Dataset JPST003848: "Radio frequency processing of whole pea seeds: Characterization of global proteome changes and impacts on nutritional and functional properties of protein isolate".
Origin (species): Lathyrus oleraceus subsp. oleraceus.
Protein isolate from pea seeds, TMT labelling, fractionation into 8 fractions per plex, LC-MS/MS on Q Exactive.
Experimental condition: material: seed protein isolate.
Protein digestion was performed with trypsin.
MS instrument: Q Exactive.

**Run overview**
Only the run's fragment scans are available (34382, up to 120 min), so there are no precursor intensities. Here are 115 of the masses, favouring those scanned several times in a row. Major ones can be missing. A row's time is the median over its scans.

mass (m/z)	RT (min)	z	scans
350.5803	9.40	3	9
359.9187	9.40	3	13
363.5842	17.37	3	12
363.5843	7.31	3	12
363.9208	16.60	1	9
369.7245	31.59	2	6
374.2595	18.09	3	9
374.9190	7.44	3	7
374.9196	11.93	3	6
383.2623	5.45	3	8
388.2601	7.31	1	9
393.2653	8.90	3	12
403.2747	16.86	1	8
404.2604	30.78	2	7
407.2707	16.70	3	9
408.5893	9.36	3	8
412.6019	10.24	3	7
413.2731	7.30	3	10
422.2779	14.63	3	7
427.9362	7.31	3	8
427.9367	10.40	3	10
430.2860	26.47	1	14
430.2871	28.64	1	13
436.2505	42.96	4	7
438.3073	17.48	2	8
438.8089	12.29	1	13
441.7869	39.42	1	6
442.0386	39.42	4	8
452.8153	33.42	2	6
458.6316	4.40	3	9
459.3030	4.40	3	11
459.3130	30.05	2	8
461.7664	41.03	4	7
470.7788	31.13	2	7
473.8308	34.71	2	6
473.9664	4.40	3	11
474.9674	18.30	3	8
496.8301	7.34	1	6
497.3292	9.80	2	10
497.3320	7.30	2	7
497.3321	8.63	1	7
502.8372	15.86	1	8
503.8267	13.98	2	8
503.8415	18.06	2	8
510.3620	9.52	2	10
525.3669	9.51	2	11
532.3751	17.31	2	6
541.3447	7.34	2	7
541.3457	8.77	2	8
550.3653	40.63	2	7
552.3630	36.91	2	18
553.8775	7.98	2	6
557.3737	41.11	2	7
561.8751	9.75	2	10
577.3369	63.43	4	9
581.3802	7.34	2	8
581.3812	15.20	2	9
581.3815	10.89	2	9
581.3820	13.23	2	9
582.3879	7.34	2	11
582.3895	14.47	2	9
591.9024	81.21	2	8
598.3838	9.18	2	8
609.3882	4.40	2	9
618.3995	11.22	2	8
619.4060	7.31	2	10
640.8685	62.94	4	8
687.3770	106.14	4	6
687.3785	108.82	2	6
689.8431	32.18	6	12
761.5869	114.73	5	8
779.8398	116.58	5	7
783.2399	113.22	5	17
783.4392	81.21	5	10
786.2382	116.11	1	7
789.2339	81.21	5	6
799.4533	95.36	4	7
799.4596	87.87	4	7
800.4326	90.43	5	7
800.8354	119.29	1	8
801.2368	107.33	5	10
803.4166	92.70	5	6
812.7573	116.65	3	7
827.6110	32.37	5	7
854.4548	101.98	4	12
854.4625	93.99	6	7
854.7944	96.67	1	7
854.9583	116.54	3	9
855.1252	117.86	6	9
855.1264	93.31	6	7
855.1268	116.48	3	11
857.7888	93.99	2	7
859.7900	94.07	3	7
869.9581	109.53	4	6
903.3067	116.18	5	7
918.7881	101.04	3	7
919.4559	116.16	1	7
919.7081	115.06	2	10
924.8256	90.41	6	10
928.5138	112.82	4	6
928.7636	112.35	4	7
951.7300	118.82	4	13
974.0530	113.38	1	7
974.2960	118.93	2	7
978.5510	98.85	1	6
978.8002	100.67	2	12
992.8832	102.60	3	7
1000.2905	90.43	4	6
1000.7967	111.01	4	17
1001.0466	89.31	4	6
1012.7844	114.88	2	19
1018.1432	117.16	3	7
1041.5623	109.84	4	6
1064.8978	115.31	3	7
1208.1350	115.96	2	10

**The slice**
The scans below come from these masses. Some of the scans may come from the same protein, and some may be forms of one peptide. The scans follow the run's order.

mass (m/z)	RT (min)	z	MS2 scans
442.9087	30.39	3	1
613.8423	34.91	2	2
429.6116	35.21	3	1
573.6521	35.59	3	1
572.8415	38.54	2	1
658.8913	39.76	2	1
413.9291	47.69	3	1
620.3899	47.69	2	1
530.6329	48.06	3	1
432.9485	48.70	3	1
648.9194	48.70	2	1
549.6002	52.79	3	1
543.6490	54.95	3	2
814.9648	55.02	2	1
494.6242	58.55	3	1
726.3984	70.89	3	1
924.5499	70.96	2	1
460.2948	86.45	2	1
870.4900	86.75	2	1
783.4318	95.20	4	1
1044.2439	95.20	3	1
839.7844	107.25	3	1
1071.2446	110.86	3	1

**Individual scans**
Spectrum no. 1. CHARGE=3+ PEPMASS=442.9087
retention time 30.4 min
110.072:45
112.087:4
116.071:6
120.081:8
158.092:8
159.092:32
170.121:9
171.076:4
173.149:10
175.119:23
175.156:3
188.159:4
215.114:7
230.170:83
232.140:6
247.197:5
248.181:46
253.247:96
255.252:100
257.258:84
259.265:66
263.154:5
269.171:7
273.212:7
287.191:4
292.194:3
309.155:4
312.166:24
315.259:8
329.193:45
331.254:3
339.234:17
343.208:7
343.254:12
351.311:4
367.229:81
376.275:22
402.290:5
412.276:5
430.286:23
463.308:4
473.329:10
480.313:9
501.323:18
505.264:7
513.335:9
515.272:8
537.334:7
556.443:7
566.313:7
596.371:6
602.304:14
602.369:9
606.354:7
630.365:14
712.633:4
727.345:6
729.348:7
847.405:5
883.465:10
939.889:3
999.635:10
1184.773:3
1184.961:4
Fragment matches: 110.07 immonium H; 112.09 immonium R-NH3; 158.09 y1-NH3; 159.09 immonium W; 175.12 y1; 215.11 y2-NH3; 230.17 cleaved tag; 232.14 y2; 269.17 b3++; 312.17 y3-NH3; 329.19 y3; 339.23 a1; 367.23 b1; 480.31 b2; 515.27 y4; 537.33 b3; 602.30 y5; 606.35 b4-H2O; 847.41 y8
Peptide: [TMT6plex]-HIGSTSWPGR
Confidence: 0.99
Other contenders: -
Source protein: Uncharacterized protein (KIW84_032929, A0A9D4XYV0)

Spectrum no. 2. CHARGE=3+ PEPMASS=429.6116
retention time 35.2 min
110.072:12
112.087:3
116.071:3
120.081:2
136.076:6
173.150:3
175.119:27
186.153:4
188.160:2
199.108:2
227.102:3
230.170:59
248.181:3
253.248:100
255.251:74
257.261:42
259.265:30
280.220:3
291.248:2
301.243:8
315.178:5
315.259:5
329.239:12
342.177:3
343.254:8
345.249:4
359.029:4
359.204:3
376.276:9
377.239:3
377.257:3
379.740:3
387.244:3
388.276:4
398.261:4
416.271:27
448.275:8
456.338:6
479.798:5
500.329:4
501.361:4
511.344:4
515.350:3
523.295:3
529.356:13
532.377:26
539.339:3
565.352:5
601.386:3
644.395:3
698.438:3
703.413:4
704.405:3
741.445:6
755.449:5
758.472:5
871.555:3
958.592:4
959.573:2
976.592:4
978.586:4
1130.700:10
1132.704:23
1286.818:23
Fragment matches: 112.09 immonium R-NH3; 175.12 y1; 230.17 cleaved tag; 301.24 a1; 329.24 b1; 379.74 y4++; 388.28 a2; 398.26 b2-H2O; 416.27 b2; 479.80 y6++; 501.36 a3; 511.34 b3-H2O; 515.35 y2-NH3; 529.36 b3; 532.38 y2; 644.40 y3-NH3; 741.45 y4-NH3; 755.45 b5; 758.47 y4; 871.56 y5; 958.59 y6; 1286.82 prec
Peptide: [TMT6plex]-VSIPEK[TMT6plex]R
Confidence: 0.99
Other contenders: -
Source protein: Exostosin GT47 domain-containing protein (KIW84_061075, A0A9D5A3M9)

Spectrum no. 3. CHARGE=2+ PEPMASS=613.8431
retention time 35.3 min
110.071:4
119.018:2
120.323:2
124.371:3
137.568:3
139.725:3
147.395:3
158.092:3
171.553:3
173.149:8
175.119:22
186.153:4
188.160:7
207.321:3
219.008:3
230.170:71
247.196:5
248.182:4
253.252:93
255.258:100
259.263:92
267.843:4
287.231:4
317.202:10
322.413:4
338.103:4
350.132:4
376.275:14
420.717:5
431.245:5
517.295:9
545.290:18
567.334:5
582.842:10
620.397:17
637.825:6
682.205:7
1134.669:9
Fragment matches: no ion series assigned
Peptide: no confident match

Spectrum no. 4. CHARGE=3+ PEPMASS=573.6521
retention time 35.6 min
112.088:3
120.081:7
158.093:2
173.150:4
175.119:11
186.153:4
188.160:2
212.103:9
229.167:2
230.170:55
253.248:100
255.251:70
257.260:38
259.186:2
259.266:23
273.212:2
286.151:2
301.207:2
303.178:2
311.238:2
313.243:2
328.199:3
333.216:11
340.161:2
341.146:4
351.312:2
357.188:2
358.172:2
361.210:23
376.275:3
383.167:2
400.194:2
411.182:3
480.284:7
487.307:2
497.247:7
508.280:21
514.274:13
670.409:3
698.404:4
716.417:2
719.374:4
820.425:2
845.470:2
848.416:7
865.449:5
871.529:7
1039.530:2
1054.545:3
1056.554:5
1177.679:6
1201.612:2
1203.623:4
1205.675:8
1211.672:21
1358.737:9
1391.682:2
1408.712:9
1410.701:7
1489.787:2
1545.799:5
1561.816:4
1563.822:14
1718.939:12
Fragment matches: 112.09 immonium R-NH3; 120.08 immonium F; 158.09 y1-NH3; 175.12 y1; 230.17 cleaved tag; 286.15 y2-NH3; 303.18 y2; 333.22 a1; 340.16 int(PNQ); 341.15 int(PNE); 361.21 b1; 400.19 y3-NH3; 480.28 a2; 497.25 y4-NH3; 508.28 b2; 514.27 y4; 698.40 int(PNEK[TMT6plex]); 719.37 b4; 820.43 a5; 848.42 b5; 871.53 y5; 1177.68 a6; 1205.68 b6; 1211.67 y8; 1358.74 y9; 1718.94 prec
Peptide: [TMT6plex]-MFPNEK[TMT6plex]PNQR
Confidence: 0.99
Other contenders: -
Source protein: Uncharacterized protein (KIW84_036123, A0A9D4Y434)

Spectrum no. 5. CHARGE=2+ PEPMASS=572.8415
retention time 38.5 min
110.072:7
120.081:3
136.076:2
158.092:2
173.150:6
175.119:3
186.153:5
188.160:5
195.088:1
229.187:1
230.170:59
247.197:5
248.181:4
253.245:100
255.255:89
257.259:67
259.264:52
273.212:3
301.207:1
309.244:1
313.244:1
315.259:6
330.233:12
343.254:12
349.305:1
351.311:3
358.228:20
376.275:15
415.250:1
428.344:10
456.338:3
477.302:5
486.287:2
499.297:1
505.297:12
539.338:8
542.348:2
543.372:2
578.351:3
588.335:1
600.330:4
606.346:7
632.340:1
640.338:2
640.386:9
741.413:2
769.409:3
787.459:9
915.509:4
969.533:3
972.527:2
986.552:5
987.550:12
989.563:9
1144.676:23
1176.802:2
Fragment matches: no ion series assigned
Peptide: no reliable match

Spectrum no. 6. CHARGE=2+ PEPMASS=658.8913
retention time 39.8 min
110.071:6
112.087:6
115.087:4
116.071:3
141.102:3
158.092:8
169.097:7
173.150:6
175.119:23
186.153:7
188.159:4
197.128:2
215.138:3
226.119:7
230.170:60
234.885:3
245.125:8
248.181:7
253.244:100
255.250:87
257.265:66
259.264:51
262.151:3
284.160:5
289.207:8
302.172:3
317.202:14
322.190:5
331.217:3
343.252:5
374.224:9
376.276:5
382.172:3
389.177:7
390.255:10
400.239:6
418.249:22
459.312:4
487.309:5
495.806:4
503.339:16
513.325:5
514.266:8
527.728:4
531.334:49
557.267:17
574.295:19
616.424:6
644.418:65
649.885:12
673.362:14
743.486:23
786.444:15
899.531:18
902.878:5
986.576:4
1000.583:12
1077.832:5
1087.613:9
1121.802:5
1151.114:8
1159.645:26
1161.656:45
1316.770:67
Fragment matches: 112.09 immonium R-NH3; 158.09 y1-NH3; 175.12 y1; 226.12 int(PAG); 230.17 cleaved tag; 245.13 y2-NH3; 262.15 y2; 289.21 a1; 317.20 b1; 389.18 y4-NH3; 390.26 a2; 400.24 b2-H2O; 418.25 b2; 503.34 a3; 513.33 b3-H2O; 531.33 b3; 557.27 y6-NH3; 574.30 y6; 616.42 a4; 644.42 b4; 649.89 prec-H2O++; 673.36 y7; 743.49 b5; 786.44 y8; 899.53 y9; 1000.58 y10; 1316.77 prec
Peptide: [TMT6plex]-STIIVPAGSSR
Confidence: 0.99
Other contenders: -
Source protein: Adenylosuccinate synthetase 1 (KIW84_073435, A0A9D4ZXC8)

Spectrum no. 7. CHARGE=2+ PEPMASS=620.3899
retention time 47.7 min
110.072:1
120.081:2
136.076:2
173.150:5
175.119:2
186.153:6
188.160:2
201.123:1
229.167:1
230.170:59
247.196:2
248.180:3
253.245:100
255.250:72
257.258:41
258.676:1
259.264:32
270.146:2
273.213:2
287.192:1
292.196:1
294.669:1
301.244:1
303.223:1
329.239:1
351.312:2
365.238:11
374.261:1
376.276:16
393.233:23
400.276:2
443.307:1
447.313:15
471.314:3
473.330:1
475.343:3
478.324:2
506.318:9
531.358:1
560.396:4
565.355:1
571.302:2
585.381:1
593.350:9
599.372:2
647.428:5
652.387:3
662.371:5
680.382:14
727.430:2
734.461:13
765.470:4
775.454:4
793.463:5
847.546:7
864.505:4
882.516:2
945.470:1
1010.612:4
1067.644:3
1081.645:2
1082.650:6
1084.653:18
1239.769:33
Fragment matches: 136.08 immonium Y; 230.17 cleaved tag; 365.24 a1; 376.28 y1; 393.23 b1; 447.31 y2; 478.32 a2; 506.32 b2; 560.40 y3; 565.36 a3; 593.35 b3; 647.43 y4; 652.39 a4; 662.37 b4-H2O; 680.38 b4; 734.46 y5; 765.47 a5; 775.45 b5-H2O; 793.46 b5; 847.55 y6; 864.51 b6; 1239.77 prec
Peptide: [TMT6plex]-YLSSIAK[TMT6plex]
Confidence: 0.99
Other contenders: -
Source protein: Uncharacterized protein (KIW84_032929, A0A9D4XYV0)

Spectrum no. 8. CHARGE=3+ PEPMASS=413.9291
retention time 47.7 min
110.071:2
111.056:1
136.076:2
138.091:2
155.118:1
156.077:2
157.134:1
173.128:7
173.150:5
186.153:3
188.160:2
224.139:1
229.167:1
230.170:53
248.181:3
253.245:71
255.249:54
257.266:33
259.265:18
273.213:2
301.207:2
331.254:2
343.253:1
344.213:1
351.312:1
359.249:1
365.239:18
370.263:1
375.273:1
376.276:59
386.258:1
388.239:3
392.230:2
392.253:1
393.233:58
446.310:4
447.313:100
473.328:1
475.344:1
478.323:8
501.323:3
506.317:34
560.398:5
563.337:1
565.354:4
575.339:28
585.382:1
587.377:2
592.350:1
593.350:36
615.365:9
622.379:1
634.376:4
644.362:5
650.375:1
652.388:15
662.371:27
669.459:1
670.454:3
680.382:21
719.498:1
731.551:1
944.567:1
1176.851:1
Same neutral mass as scan 7, at another charge and at about the same time. Shared peaks include that scan's b1, b2, b3, b4, y1, y2 and y3.
Fragment matches: 136.08 immonium Y; 230.17 cleaved tag; 359.25 y1-NH3; 365.24 a1; 376.28 y1; 393.23 b1; 447.31 y2; 478.32 a2; 506.32 b2; 560.40 y3; 565.35 a3; 575.34 b3-H2O; 593.35 b3; 652.39 a4; 662.37 b4-H2O; 680.38 b4
Peptide: [TMT6plex]-YLSSIAK[TMT6plex]
Confidence: 0.99
Other contenders: -
Source protein: Uncharacterized protein (KIW84_032929, A0A9D4XYV0)

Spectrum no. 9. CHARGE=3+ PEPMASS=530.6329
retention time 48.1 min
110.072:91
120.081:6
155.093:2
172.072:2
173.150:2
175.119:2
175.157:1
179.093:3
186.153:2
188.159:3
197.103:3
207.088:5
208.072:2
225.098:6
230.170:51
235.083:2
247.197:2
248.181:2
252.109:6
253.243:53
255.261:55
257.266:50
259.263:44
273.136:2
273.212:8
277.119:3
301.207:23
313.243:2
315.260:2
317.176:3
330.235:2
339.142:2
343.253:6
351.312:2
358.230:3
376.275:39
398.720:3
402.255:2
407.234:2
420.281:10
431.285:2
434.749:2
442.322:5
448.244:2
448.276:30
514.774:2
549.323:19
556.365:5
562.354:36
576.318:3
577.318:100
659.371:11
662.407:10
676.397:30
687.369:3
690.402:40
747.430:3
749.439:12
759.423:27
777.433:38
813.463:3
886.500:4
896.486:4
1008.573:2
Fragment matches: 110.07 immonium H; 120.08 immonium F; 197.10 int(SH-CO); 207.09 int(SH-H2O); 225.10 int(SH); 230.17 cleaved tag; 252.11 int(HN); 273.21 a1; 277.12 int(FE); 301.21 b1; 339.14 int(SHN); 376.28 y1; 398.72 y4-NH3++; 407.23 y4++; 420.28 a2; 448.28 b2; 514.77 b7++; 549.32 a3; 562.35 y2; 577.32 b3; 659.37 y3-NH3; 662.41 a4; 676.40 y3; 690.40 b4; 749.44 a5; 759.42 b5-H2O; 777.43 b5; 813.46 y4; 896.49 b6-H2O
Peptide: [TMT6plex]-AFELSHNWK[TMT6plex]
Confidence: 0.99
Other contenders: -
Source protein: C2H2-type domain-containing protein (KIW84_031431, A0A9D4XVA7)

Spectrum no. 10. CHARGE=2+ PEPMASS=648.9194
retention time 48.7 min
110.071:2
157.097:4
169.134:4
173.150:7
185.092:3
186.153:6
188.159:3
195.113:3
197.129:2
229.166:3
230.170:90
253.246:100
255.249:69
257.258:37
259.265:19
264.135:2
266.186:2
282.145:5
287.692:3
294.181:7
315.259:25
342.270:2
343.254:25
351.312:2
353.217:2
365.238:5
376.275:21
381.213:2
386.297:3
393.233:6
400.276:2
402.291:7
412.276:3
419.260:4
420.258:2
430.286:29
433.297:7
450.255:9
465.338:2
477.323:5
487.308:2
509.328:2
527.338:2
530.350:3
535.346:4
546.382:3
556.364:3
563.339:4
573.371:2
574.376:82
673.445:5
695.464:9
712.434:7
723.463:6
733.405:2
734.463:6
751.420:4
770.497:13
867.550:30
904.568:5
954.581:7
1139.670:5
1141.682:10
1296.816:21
Fragment matches: 230.17 cleaved tag; 264.14 int(SPP-H2O); 282.15 int(SPP); 294.18 int(PPV); 315.26 a1; 343.25 b1; 376.28 y1; 381.21 int(SPPV); 402.29 a2; 412.28 b2-H2O; 430.29 b2; 477.32 y2; 509.33 b3-H2O; 527.34 b3; 556.36 y3-H2O; 574.38 y3; 673.45 y4; 695.46 a5; 723.46 b5; 770.50 y5; 867.55 y6; 954.58 y7
Peptide: [TMT6plex]-ISPPVPTK[TMT6plex]
Confidence: 0.99
Other contenders: -
Source protein: Uncharacterized protein (KIW84_032929, A0A9D4XYV0)

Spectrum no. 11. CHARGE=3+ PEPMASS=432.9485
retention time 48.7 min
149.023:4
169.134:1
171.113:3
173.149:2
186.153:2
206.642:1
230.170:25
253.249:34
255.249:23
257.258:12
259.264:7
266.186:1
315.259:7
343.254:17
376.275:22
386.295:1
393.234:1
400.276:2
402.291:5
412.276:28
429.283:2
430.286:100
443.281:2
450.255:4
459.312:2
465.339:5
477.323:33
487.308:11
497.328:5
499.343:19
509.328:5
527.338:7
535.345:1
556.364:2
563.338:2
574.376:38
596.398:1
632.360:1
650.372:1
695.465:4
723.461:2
The same neutral mass as scan 10, at another charge and at about the same time. The peaks in common include scan 10's b1, b2, b3, b5, y1, y2 and y3.
Fragment matches: 230.17 cleaved tag; 315.26 a1; 343.25 b1; 376.28 y1; 402.29 a2; 412.28 b2-H2O; 430.29 b2; 459.31 y2-H2O; 477.32 y2; 499.34 a3; 509.33 b3-H2O; 527.34 b3; 556.36 y3-H2O; 574.38 y3; 695.47 a5; 723.46 b5
Peptide: [TMT6plex]-ISPPVPTK[TMT6plex]
Confidence: 0.99
Other contenders: -
Source protein: Uncharacterized protein (KIW84_032929, A0A9D4XYV0)

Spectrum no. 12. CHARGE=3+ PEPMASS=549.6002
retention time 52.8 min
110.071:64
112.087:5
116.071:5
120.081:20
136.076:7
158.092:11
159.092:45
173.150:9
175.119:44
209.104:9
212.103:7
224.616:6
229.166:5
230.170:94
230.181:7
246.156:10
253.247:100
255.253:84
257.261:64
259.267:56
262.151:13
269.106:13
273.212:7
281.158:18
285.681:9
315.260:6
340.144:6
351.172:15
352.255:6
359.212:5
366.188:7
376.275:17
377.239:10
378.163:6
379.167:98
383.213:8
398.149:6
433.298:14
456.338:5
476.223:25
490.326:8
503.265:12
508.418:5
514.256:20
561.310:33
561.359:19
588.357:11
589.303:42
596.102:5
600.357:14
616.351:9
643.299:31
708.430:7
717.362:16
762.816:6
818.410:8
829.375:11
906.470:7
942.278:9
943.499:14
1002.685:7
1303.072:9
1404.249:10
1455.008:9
Fragment matches: 110.07 immonium H; 112.09 immonium R-NH3; 158.09 y1-NH3; 159.09 immonium W; 175.12 y1; 230.17 cleaved tag; 246.16 y2; 340.14 int(MHA); 351.17 a1; 366.19 y3-NH3; 379.17 b1; 383.21 y3; 398.15 int(EMH); 476.22 b2; 514.26 y4; 561.31 a3; 589.30 b3; 643.30 y5; 717.36 b4; 818.41 b5; 829.38 y6
Peptide: [+229.1629]-C[+45.9877]PIQTWEMHAR
Confidence: 0.90
Other contenders: -
Source protein: Uncharacterized protein (KIW84_032929, A0A9D4XYV0)

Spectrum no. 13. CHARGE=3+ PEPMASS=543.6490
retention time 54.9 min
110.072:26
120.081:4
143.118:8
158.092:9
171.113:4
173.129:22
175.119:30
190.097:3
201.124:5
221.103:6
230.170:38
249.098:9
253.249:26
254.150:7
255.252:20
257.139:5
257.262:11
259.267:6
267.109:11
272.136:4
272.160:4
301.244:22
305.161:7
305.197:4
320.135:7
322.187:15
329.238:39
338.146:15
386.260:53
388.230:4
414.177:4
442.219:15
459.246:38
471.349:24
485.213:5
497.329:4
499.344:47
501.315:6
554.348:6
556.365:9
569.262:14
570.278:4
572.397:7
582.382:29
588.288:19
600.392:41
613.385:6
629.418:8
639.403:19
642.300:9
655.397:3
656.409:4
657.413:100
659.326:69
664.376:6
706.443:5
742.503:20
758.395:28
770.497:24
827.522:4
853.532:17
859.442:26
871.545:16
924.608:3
Fragment matches: 110.07 immonium H; 120.08 immonium F; 143.12 int(GL-CO); 158.09 y1-NH3; 171.11 int(GL); 173.13 int(TV-CO); 175.12 y1; 201.12 int(TV); 230.17 cleaved tag; 249.10 int(EH-H2O); 254.15 int(GLT-H2O); 267.11 int(EH); 272.16 int(GLT); 301.24 a1; 305.16 y2-NH3; 320.14 int(AEH-H2O); 322.19 y2; 329.24 b1; 338.15 int(AEH); 386.26 b2; 414.18 int(EHF); 442.22 y3-NH3; 459.25 y3; 471.35 a3; 485.21 int(AEHF); 499.34 b3; 570.28 y4-H2O; 572.40 a4; 582.38 b4-H2O; 588.29 y4; 600.39 b4; 629.42 a5; 639.40 b5-H2O; 642.30 y5-NH3; 657.41 b5; 659.33 y5; 742.50 a6; 758.40 y6; 770.50 b6; 853.53 b7-H2O; 859.44 y7; 871.55 b7
Peptide: [TMT6plex]-VGLTGLTVAEHFR
Confidence: 0.99
Other contenders: -
Source protein: ATP synthase subunit beta (KIW84_065960, A0A9D4WEE2)

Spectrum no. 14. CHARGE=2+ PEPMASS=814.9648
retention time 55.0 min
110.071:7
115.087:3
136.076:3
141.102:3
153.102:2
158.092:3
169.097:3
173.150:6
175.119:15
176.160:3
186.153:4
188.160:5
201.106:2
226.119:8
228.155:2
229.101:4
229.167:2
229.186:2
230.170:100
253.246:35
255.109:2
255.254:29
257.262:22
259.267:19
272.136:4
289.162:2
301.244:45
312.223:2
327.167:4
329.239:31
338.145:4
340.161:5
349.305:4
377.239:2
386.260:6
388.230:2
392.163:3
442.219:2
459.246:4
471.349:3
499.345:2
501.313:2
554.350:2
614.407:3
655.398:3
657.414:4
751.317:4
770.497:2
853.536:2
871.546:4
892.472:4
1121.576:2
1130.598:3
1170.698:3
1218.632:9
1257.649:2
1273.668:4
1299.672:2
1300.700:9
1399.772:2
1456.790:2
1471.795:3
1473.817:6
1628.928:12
The same neutral mass as scan 13, at another charge and at about the same time. Recurring here: scan 13's b1, b2, b3, b5, b6, b7, y1 and y3.
Fragment matches: 110.07 immonium H; 158.09 y1-NH3; 175.12 y1; 230.17 cleaved tag; 301.24 a1; 329.24 b1; 338.15 int(AEH); 386.26 b2; 442.22 y3-NH3; 459.25 y3; 471.35 a3; 499.35 b3; 657.41 b5; 770.50 b6; 853.54 b7-H2O; 871.55 b7; 1130.60 y10; 1170.70 b10; 1300.70 y12; 1628.93 prec
Peptide: [TMT6plex]-VGLTGLTVAEHFR
Confidence: 0.90
Other contenders: -
Source protein: ATP synthase subunit beta (KIW84_065960, A0A9D4WEE2)

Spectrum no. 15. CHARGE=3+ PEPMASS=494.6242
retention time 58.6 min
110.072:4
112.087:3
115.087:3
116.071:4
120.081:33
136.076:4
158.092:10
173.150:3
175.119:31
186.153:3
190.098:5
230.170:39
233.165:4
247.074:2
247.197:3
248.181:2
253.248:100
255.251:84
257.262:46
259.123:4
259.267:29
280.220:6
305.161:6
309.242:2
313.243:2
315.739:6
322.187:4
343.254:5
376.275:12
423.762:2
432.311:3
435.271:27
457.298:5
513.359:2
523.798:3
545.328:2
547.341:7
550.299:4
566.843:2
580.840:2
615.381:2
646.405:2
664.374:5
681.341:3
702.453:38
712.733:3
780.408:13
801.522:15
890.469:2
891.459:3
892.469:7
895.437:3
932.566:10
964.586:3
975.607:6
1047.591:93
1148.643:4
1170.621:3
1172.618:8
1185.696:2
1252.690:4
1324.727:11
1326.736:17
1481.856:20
Fragment matches: 112.09 immonium R-NH3; 120.08 immonium F; 158.09 y1-NH3; 175.12 y1; 230.17 cleaved tag; 305.16 y2-NH3; 322.19 y2; 435.27 y3; 550.30 y4; 580.84 b6++; 681.34 y5; 702.45 b2; 780.41 y6; 801.52 b3; 895.44 y7; 932.57 b4; 1047.59 b5; 1481.86 prec
Peptide: [TMT6plex]-K[TMT6plex]DVMDLFR
Confidence: 0.99
Other contenders: -
Source protein: Uncharacterized protein (KIW84_036123, A0A9D4Y434)

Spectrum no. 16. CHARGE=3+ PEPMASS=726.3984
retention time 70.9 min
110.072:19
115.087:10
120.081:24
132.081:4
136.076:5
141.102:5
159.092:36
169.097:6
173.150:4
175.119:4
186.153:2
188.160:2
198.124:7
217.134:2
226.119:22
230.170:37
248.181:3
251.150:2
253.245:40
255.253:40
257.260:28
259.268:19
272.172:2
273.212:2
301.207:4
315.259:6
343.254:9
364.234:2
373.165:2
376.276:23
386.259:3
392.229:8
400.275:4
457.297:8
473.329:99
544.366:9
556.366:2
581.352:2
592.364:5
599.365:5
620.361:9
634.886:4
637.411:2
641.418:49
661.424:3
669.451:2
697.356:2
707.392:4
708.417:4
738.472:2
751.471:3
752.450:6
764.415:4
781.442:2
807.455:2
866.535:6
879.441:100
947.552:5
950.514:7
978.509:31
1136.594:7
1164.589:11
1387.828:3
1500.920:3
Fragment matches: no ion series assigned
Peptide: none found

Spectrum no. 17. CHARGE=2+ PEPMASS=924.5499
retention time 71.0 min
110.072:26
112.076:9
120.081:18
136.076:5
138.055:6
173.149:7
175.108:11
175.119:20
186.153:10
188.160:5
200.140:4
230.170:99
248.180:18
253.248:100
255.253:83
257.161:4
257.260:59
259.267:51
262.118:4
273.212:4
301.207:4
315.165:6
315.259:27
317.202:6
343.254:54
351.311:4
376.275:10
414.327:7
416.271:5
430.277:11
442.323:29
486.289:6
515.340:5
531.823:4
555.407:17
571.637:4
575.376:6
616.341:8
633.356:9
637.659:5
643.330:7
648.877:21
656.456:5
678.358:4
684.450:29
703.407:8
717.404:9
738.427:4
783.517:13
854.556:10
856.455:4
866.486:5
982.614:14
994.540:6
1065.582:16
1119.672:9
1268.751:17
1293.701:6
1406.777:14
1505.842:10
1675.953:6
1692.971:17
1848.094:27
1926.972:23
Fragment matches: 110.07 immonium H; 175.12 y1; 230.17 cleaved tag; 257.16 y2-NH3; 315.26 a1; 343.25 b1; 414.33 a2; 430.28 y4; 442.32 b2; 555.41 b3; 616.34 y6; 656.46 a4; 684.45 b4; 738.43 b12++; 783.52 b5; 854.56 b6; 866.49 y8; 982.61 b7; 994.54 y9; 1065.58 y10; 1119.67 b8; 1293.70 y12; 1406.78 y13; 1505.84 y14; 1848.09 prec
Peptide: [TMT6plex]-LVLEVAQHLGEGVVR
Confidence: 0.99
Other contenders: -
Source protein: ATP synthase subunit beta (KIW84_065960, A0A9D4WEE2)

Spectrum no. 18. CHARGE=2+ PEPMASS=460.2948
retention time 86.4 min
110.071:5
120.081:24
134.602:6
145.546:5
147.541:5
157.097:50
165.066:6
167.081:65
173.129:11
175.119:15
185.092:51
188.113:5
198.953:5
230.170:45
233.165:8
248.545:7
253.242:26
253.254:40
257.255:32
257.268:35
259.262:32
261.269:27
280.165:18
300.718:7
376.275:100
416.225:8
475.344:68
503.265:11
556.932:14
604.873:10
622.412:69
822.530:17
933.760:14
Fragment matches: no ion series assigned
Peptide: none found

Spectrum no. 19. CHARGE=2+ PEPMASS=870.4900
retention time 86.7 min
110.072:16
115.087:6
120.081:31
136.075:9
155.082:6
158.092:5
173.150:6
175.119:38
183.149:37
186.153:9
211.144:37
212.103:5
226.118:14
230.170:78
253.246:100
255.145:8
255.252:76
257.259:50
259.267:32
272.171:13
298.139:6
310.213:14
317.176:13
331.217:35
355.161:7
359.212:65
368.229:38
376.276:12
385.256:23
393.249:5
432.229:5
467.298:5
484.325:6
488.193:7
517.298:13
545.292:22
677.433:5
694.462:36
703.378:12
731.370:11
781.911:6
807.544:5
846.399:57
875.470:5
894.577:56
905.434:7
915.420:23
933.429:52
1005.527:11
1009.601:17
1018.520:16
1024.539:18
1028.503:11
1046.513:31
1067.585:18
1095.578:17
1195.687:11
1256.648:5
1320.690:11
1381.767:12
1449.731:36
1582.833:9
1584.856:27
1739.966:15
Fragment matches: 158.09 y1-NH3; 175.12 y1; 183.15 int(IP-CO); 211.14 int(IP); 230.17 cleaved tag; 310.21 int(PIV); 331.22 a1; 359.21 b1; 368.23 y3-NH3; 385.26 y3; 467.30 y4-NH3; 484.33 y4; 488.19 int(WWD); 517.30 a2; 545.29 b2; 677.43 y6-NH3; 694.46 y6; 703.38 a3; 731.37 b3; 807.54 y7; 846.40 b4; 894.58 y8; 905.43 a5; 915.42 b5-H2O; 933.43 b5; 1009.60 y9; 1018.52 a6; 1028.50 b6-H2O; 1046.51 b6; 1195.69 y10; 1256.65 b8; 1381.77 y11; 1739.97 prec
Peptide: [TMT6plex]-EWWDSIPIVPIR
Confidence: 0.98
Other contenders: -
Source protein: Uncharacterized protein (KIW84_032929, A0A9D4XYV0)

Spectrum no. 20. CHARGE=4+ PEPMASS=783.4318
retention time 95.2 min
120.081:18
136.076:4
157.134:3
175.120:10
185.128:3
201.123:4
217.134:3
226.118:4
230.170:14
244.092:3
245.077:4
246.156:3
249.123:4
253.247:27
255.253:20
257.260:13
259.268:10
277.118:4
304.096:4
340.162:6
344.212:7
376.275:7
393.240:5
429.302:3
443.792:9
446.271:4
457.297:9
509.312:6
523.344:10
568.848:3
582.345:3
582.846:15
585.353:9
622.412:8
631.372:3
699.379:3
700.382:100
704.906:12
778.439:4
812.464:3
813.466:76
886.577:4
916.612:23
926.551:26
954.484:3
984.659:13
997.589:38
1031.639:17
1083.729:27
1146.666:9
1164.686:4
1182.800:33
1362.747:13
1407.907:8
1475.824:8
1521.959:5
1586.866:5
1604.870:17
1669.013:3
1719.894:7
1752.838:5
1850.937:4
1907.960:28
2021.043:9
Fragment matches: 157.13 int(IA-CO); 175.12 y1; 185.13 int(IA); 201.12 int(LS); 230.17 cleaved tag; 244.09 int(QD); 245.08 int(DE); 246.16 y2; 304.10 int(GMD); 344.21 b1; 429.30 a2; 446.27 y4; 457.30 b2; 585.35 b3; 700.38 b4; 813.47 b5; 916.61 y6; 926.55 b6; 954.48 y15++; 997.59 b7; 1031.64 y7; 1146.67 y8; 1362.75 y10; 1475.82 y11; 1586.87 y12-H2O; 1604.87 y12; 1719.89 y13; 1850.94 y14; 1907.96 y15; 2021.04 y16
Peptide: [TMT6plex]-NLQDIIAILGMDELSEDDK[TMT6plex]LTVAR
Confidence: 0.99
Other contenders: -
Source protein: ATP synthase subunit beta (KIW84_065960, A0A9D4WEE2)

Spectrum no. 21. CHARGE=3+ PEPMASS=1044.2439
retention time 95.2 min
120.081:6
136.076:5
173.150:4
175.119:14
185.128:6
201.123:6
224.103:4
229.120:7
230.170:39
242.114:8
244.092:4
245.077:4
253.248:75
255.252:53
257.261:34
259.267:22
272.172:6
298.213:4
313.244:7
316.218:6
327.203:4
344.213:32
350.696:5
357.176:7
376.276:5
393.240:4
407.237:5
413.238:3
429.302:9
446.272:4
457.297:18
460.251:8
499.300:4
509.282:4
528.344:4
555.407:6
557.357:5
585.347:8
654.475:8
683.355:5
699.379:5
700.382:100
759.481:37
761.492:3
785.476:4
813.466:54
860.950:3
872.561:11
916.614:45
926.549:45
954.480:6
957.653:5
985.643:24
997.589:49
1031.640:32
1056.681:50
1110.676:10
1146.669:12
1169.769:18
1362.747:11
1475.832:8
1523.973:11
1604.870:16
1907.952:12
The same neutral mass as scan 20, at another charge and at about the same time. Recurring here: scan 20's y6, y7, y8, y10, y11, y12, y15 and y15++.
Fragment matches: 175.12 y1; 185.13 int(IA); 201.12 int(LS); 229.12 int(DI); 230.17 cleaved tag; 244.09 int(QD); 245.08 int(DE); 298.21 int(IIA); 316.22 a1; 344.21 b1; 357.18 int(LQD); 413.24 int(DIIA); 429.30 a2; 446.27 y4; 457.30 b2; 557.36 a3; 683.36 b4-NH3; 700.38 b4; 785.48 a5; 813.47 b5; 916.61 y6; 926.55 b6; 954.48 y15++; 997.59 b7; 1031.64 y7; 1110.68 b8; 1146.67 y8; 1362.75 y10; 1475.83 y11; 1604.87 y12; 1907.95 y15
Peptide: [TMT6plex]-NLQDIIAILGMDELSEDDK[TMT6plex]LTVAR
Confidence: 0.99
Other contenders: -
Source protein: ATP synthase subunit beta (KIW84_065960, A0A9D4WEE2)

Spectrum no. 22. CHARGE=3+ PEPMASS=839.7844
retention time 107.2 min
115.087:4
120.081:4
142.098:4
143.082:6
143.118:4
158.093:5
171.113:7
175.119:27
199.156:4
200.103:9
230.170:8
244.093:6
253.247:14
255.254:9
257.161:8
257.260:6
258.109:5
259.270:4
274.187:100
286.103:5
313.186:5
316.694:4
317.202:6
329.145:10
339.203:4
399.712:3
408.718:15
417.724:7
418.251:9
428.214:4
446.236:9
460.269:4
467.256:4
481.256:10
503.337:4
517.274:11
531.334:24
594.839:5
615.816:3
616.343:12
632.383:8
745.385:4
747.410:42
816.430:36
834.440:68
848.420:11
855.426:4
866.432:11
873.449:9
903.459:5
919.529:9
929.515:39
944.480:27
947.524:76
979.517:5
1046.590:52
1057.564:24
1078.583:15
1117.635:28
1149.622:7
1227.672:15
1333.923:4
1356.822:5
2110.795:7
Fragment matches: no ion series assigned
Peptide: unassigned

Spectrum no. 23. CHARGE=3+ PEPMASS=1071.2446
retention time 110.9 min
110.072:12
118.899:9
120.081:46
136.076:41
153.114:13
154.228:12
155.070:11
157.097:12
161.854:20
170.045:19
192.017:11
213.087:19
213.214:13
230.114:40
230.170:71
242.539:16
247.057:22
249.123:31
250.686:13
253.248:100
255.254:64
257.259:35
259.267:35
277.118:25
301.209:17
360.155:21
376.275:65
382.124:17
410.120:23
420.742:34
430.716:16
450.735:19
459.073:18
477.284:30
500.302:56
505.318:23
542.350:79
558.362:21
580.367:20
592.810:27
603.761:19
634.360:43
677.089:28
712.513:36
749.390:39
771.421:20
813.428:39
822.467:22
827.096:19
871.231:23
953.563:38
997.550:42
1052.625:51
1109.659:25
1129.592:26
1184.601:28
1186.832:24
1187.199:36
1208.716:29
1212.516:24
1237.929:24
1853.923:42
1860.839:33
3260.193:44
Fragment matches: 120.08 immonium F; 230.11 int(SAA); 230.17 cleaved tag; 301.21 b1; 376.28 y1; 505.32 y2; 542.35 b3; 634.36 y3; 749.39 y4; 822.47 b6-H2O; 953.56 b7; 1052.63 b8; 1109.66 b9; 1208.72 b10
Peptide: [TMT6plex]-ALQPNSLVGVFETFLSSAATTVDEEK[TMT6plex]
Confidence: 0.90
Other contenders: -
Source protein: Nuclear cap-binding protein subunit 1 (KIW84_033140, A0A9D4XXQ7)

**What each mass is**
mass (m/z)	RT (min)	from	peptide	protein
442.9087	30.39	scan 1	[TMT6plex]-HIGSTSWPGR	Uncharacterized protein (A0A9D4XYV0)
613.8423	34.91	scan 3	not assigned	-
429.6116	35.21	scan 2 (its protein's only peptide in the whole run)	[TMT6plex]-VSIPEK[TMT6plex]R	Exostosin GT47 domain-containing protein (A0A9D5A3M9) (rests on one peptide)
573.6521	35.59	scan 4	[TMT6plex]-MFPNEK[TMT6plex]PNQR	Uncharacterized protein (A0A9D4Y434)
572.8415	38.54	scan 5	not assigned	-
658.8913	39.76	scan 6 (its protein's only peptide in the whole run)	[TMT6plex]-STIIVPAGSSR	Adenylosuccinate synthetase 1 (A0A9D4ZXC8) (rests on one peptide)
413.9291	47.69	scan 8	[TMT6plex]-YLSSIAK[TMT6plex]	Uncharacterized protein (A0A9D4XYV0)
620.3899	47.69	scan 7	[TMT6plex]-YLSSIAK[TMT6plex]	Uncharacterized protein (A0A9D4XYV0)
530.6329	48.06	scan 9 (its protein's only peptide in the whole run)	[TMT6plex]-AFELSHNWK[TMT6plex]	C2H2-type domain-containing protein (A0A9D4XVA7) (rests on one peptide)
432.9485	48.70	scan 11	[TMT6plex]-ISPPVPTK[TMT6plex]	Uncharacterized protein (A0A9D4XYV0)
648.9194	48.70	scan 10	[TMT6plex]-ISPPVPTK[TMT6plex]	Uncharacterized protein (A0A9D4XYV0)
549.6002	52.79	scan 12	[+229.1629]-C[+45.9877]PIQTWEMHAR	Uncharacterized protein (A0A9D4XYV0)
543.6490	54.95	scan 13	[TMT6plex]-VGLTGLTVAEHFR	ATP synthase subunit beta (A0A9D4WEE2)
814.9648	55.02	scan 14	[TMT6plex]-VGLTGLTVAEHFR	ATP synthase subunit beta (A0A9D4WEE2)
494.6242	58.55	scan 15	[TMT6plex]-K[TMT6plex]DVMDLFR	Uncharacterized protein (A0A9D4Y434)
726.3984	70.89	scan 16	not assigned	-
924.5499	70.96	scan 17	[TMT6plex]-LVLEVAQHLGEGVVR	ATP synthase subunit beta (A0A9D4WEE2)
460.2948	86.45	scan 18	not assigned	-
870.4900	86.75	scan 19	[TMT6plex]-EWWDSIPIVPIR	Uncharacterized protein (A0A9D4XYV0)
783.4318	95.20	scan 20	[TMT6plex]-NLQDIIAILGMDELSEDDK[TMT6plex]LTVAR	ATP synthase subunit beta (A0A9D4WEE2)
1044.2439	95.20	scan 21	[TMT6plex]-NLQDIIAILGMDELSEDDK[TMT6plex]LTVAR	ATP synthase subunit beta (A0A9D4WEE2)
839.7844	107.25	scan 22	not assigned	-
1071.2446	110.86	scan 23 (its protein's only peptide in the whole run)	[TMT6plex]-ALQPNSLVGVFETFLSSAATTVDEEK[TMT6plex]	Nuclear cap-binding protein subunit 1 (A0A9D4XXQ7) (rests on one peptide)

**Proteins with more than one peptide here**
- Scans 1, 7, 8, 10, 11, 12 and 19: 5 peptides of Uncharacterized protein (KIW84_032929, A0A9D4XYV0). These scans cover residues 7-13, 225-234, 333-343, 360-367 and 690-701 of its 713 residues.
- Scans 4 and 15: 2 peptides of Uncharacterized protein (KIW84_036123, A0A9D4Y434). These scans cover residues 236-245 and 454-461 of its 471 residues.
- Scans 13, 14, 17, 20 and 21: 3 peptides of ATP synthase subunit beta (KIW84_065960, A0A9D4WEE2). These scans cover residues 134-148, 323-335 and 474-497 of its 573 residues.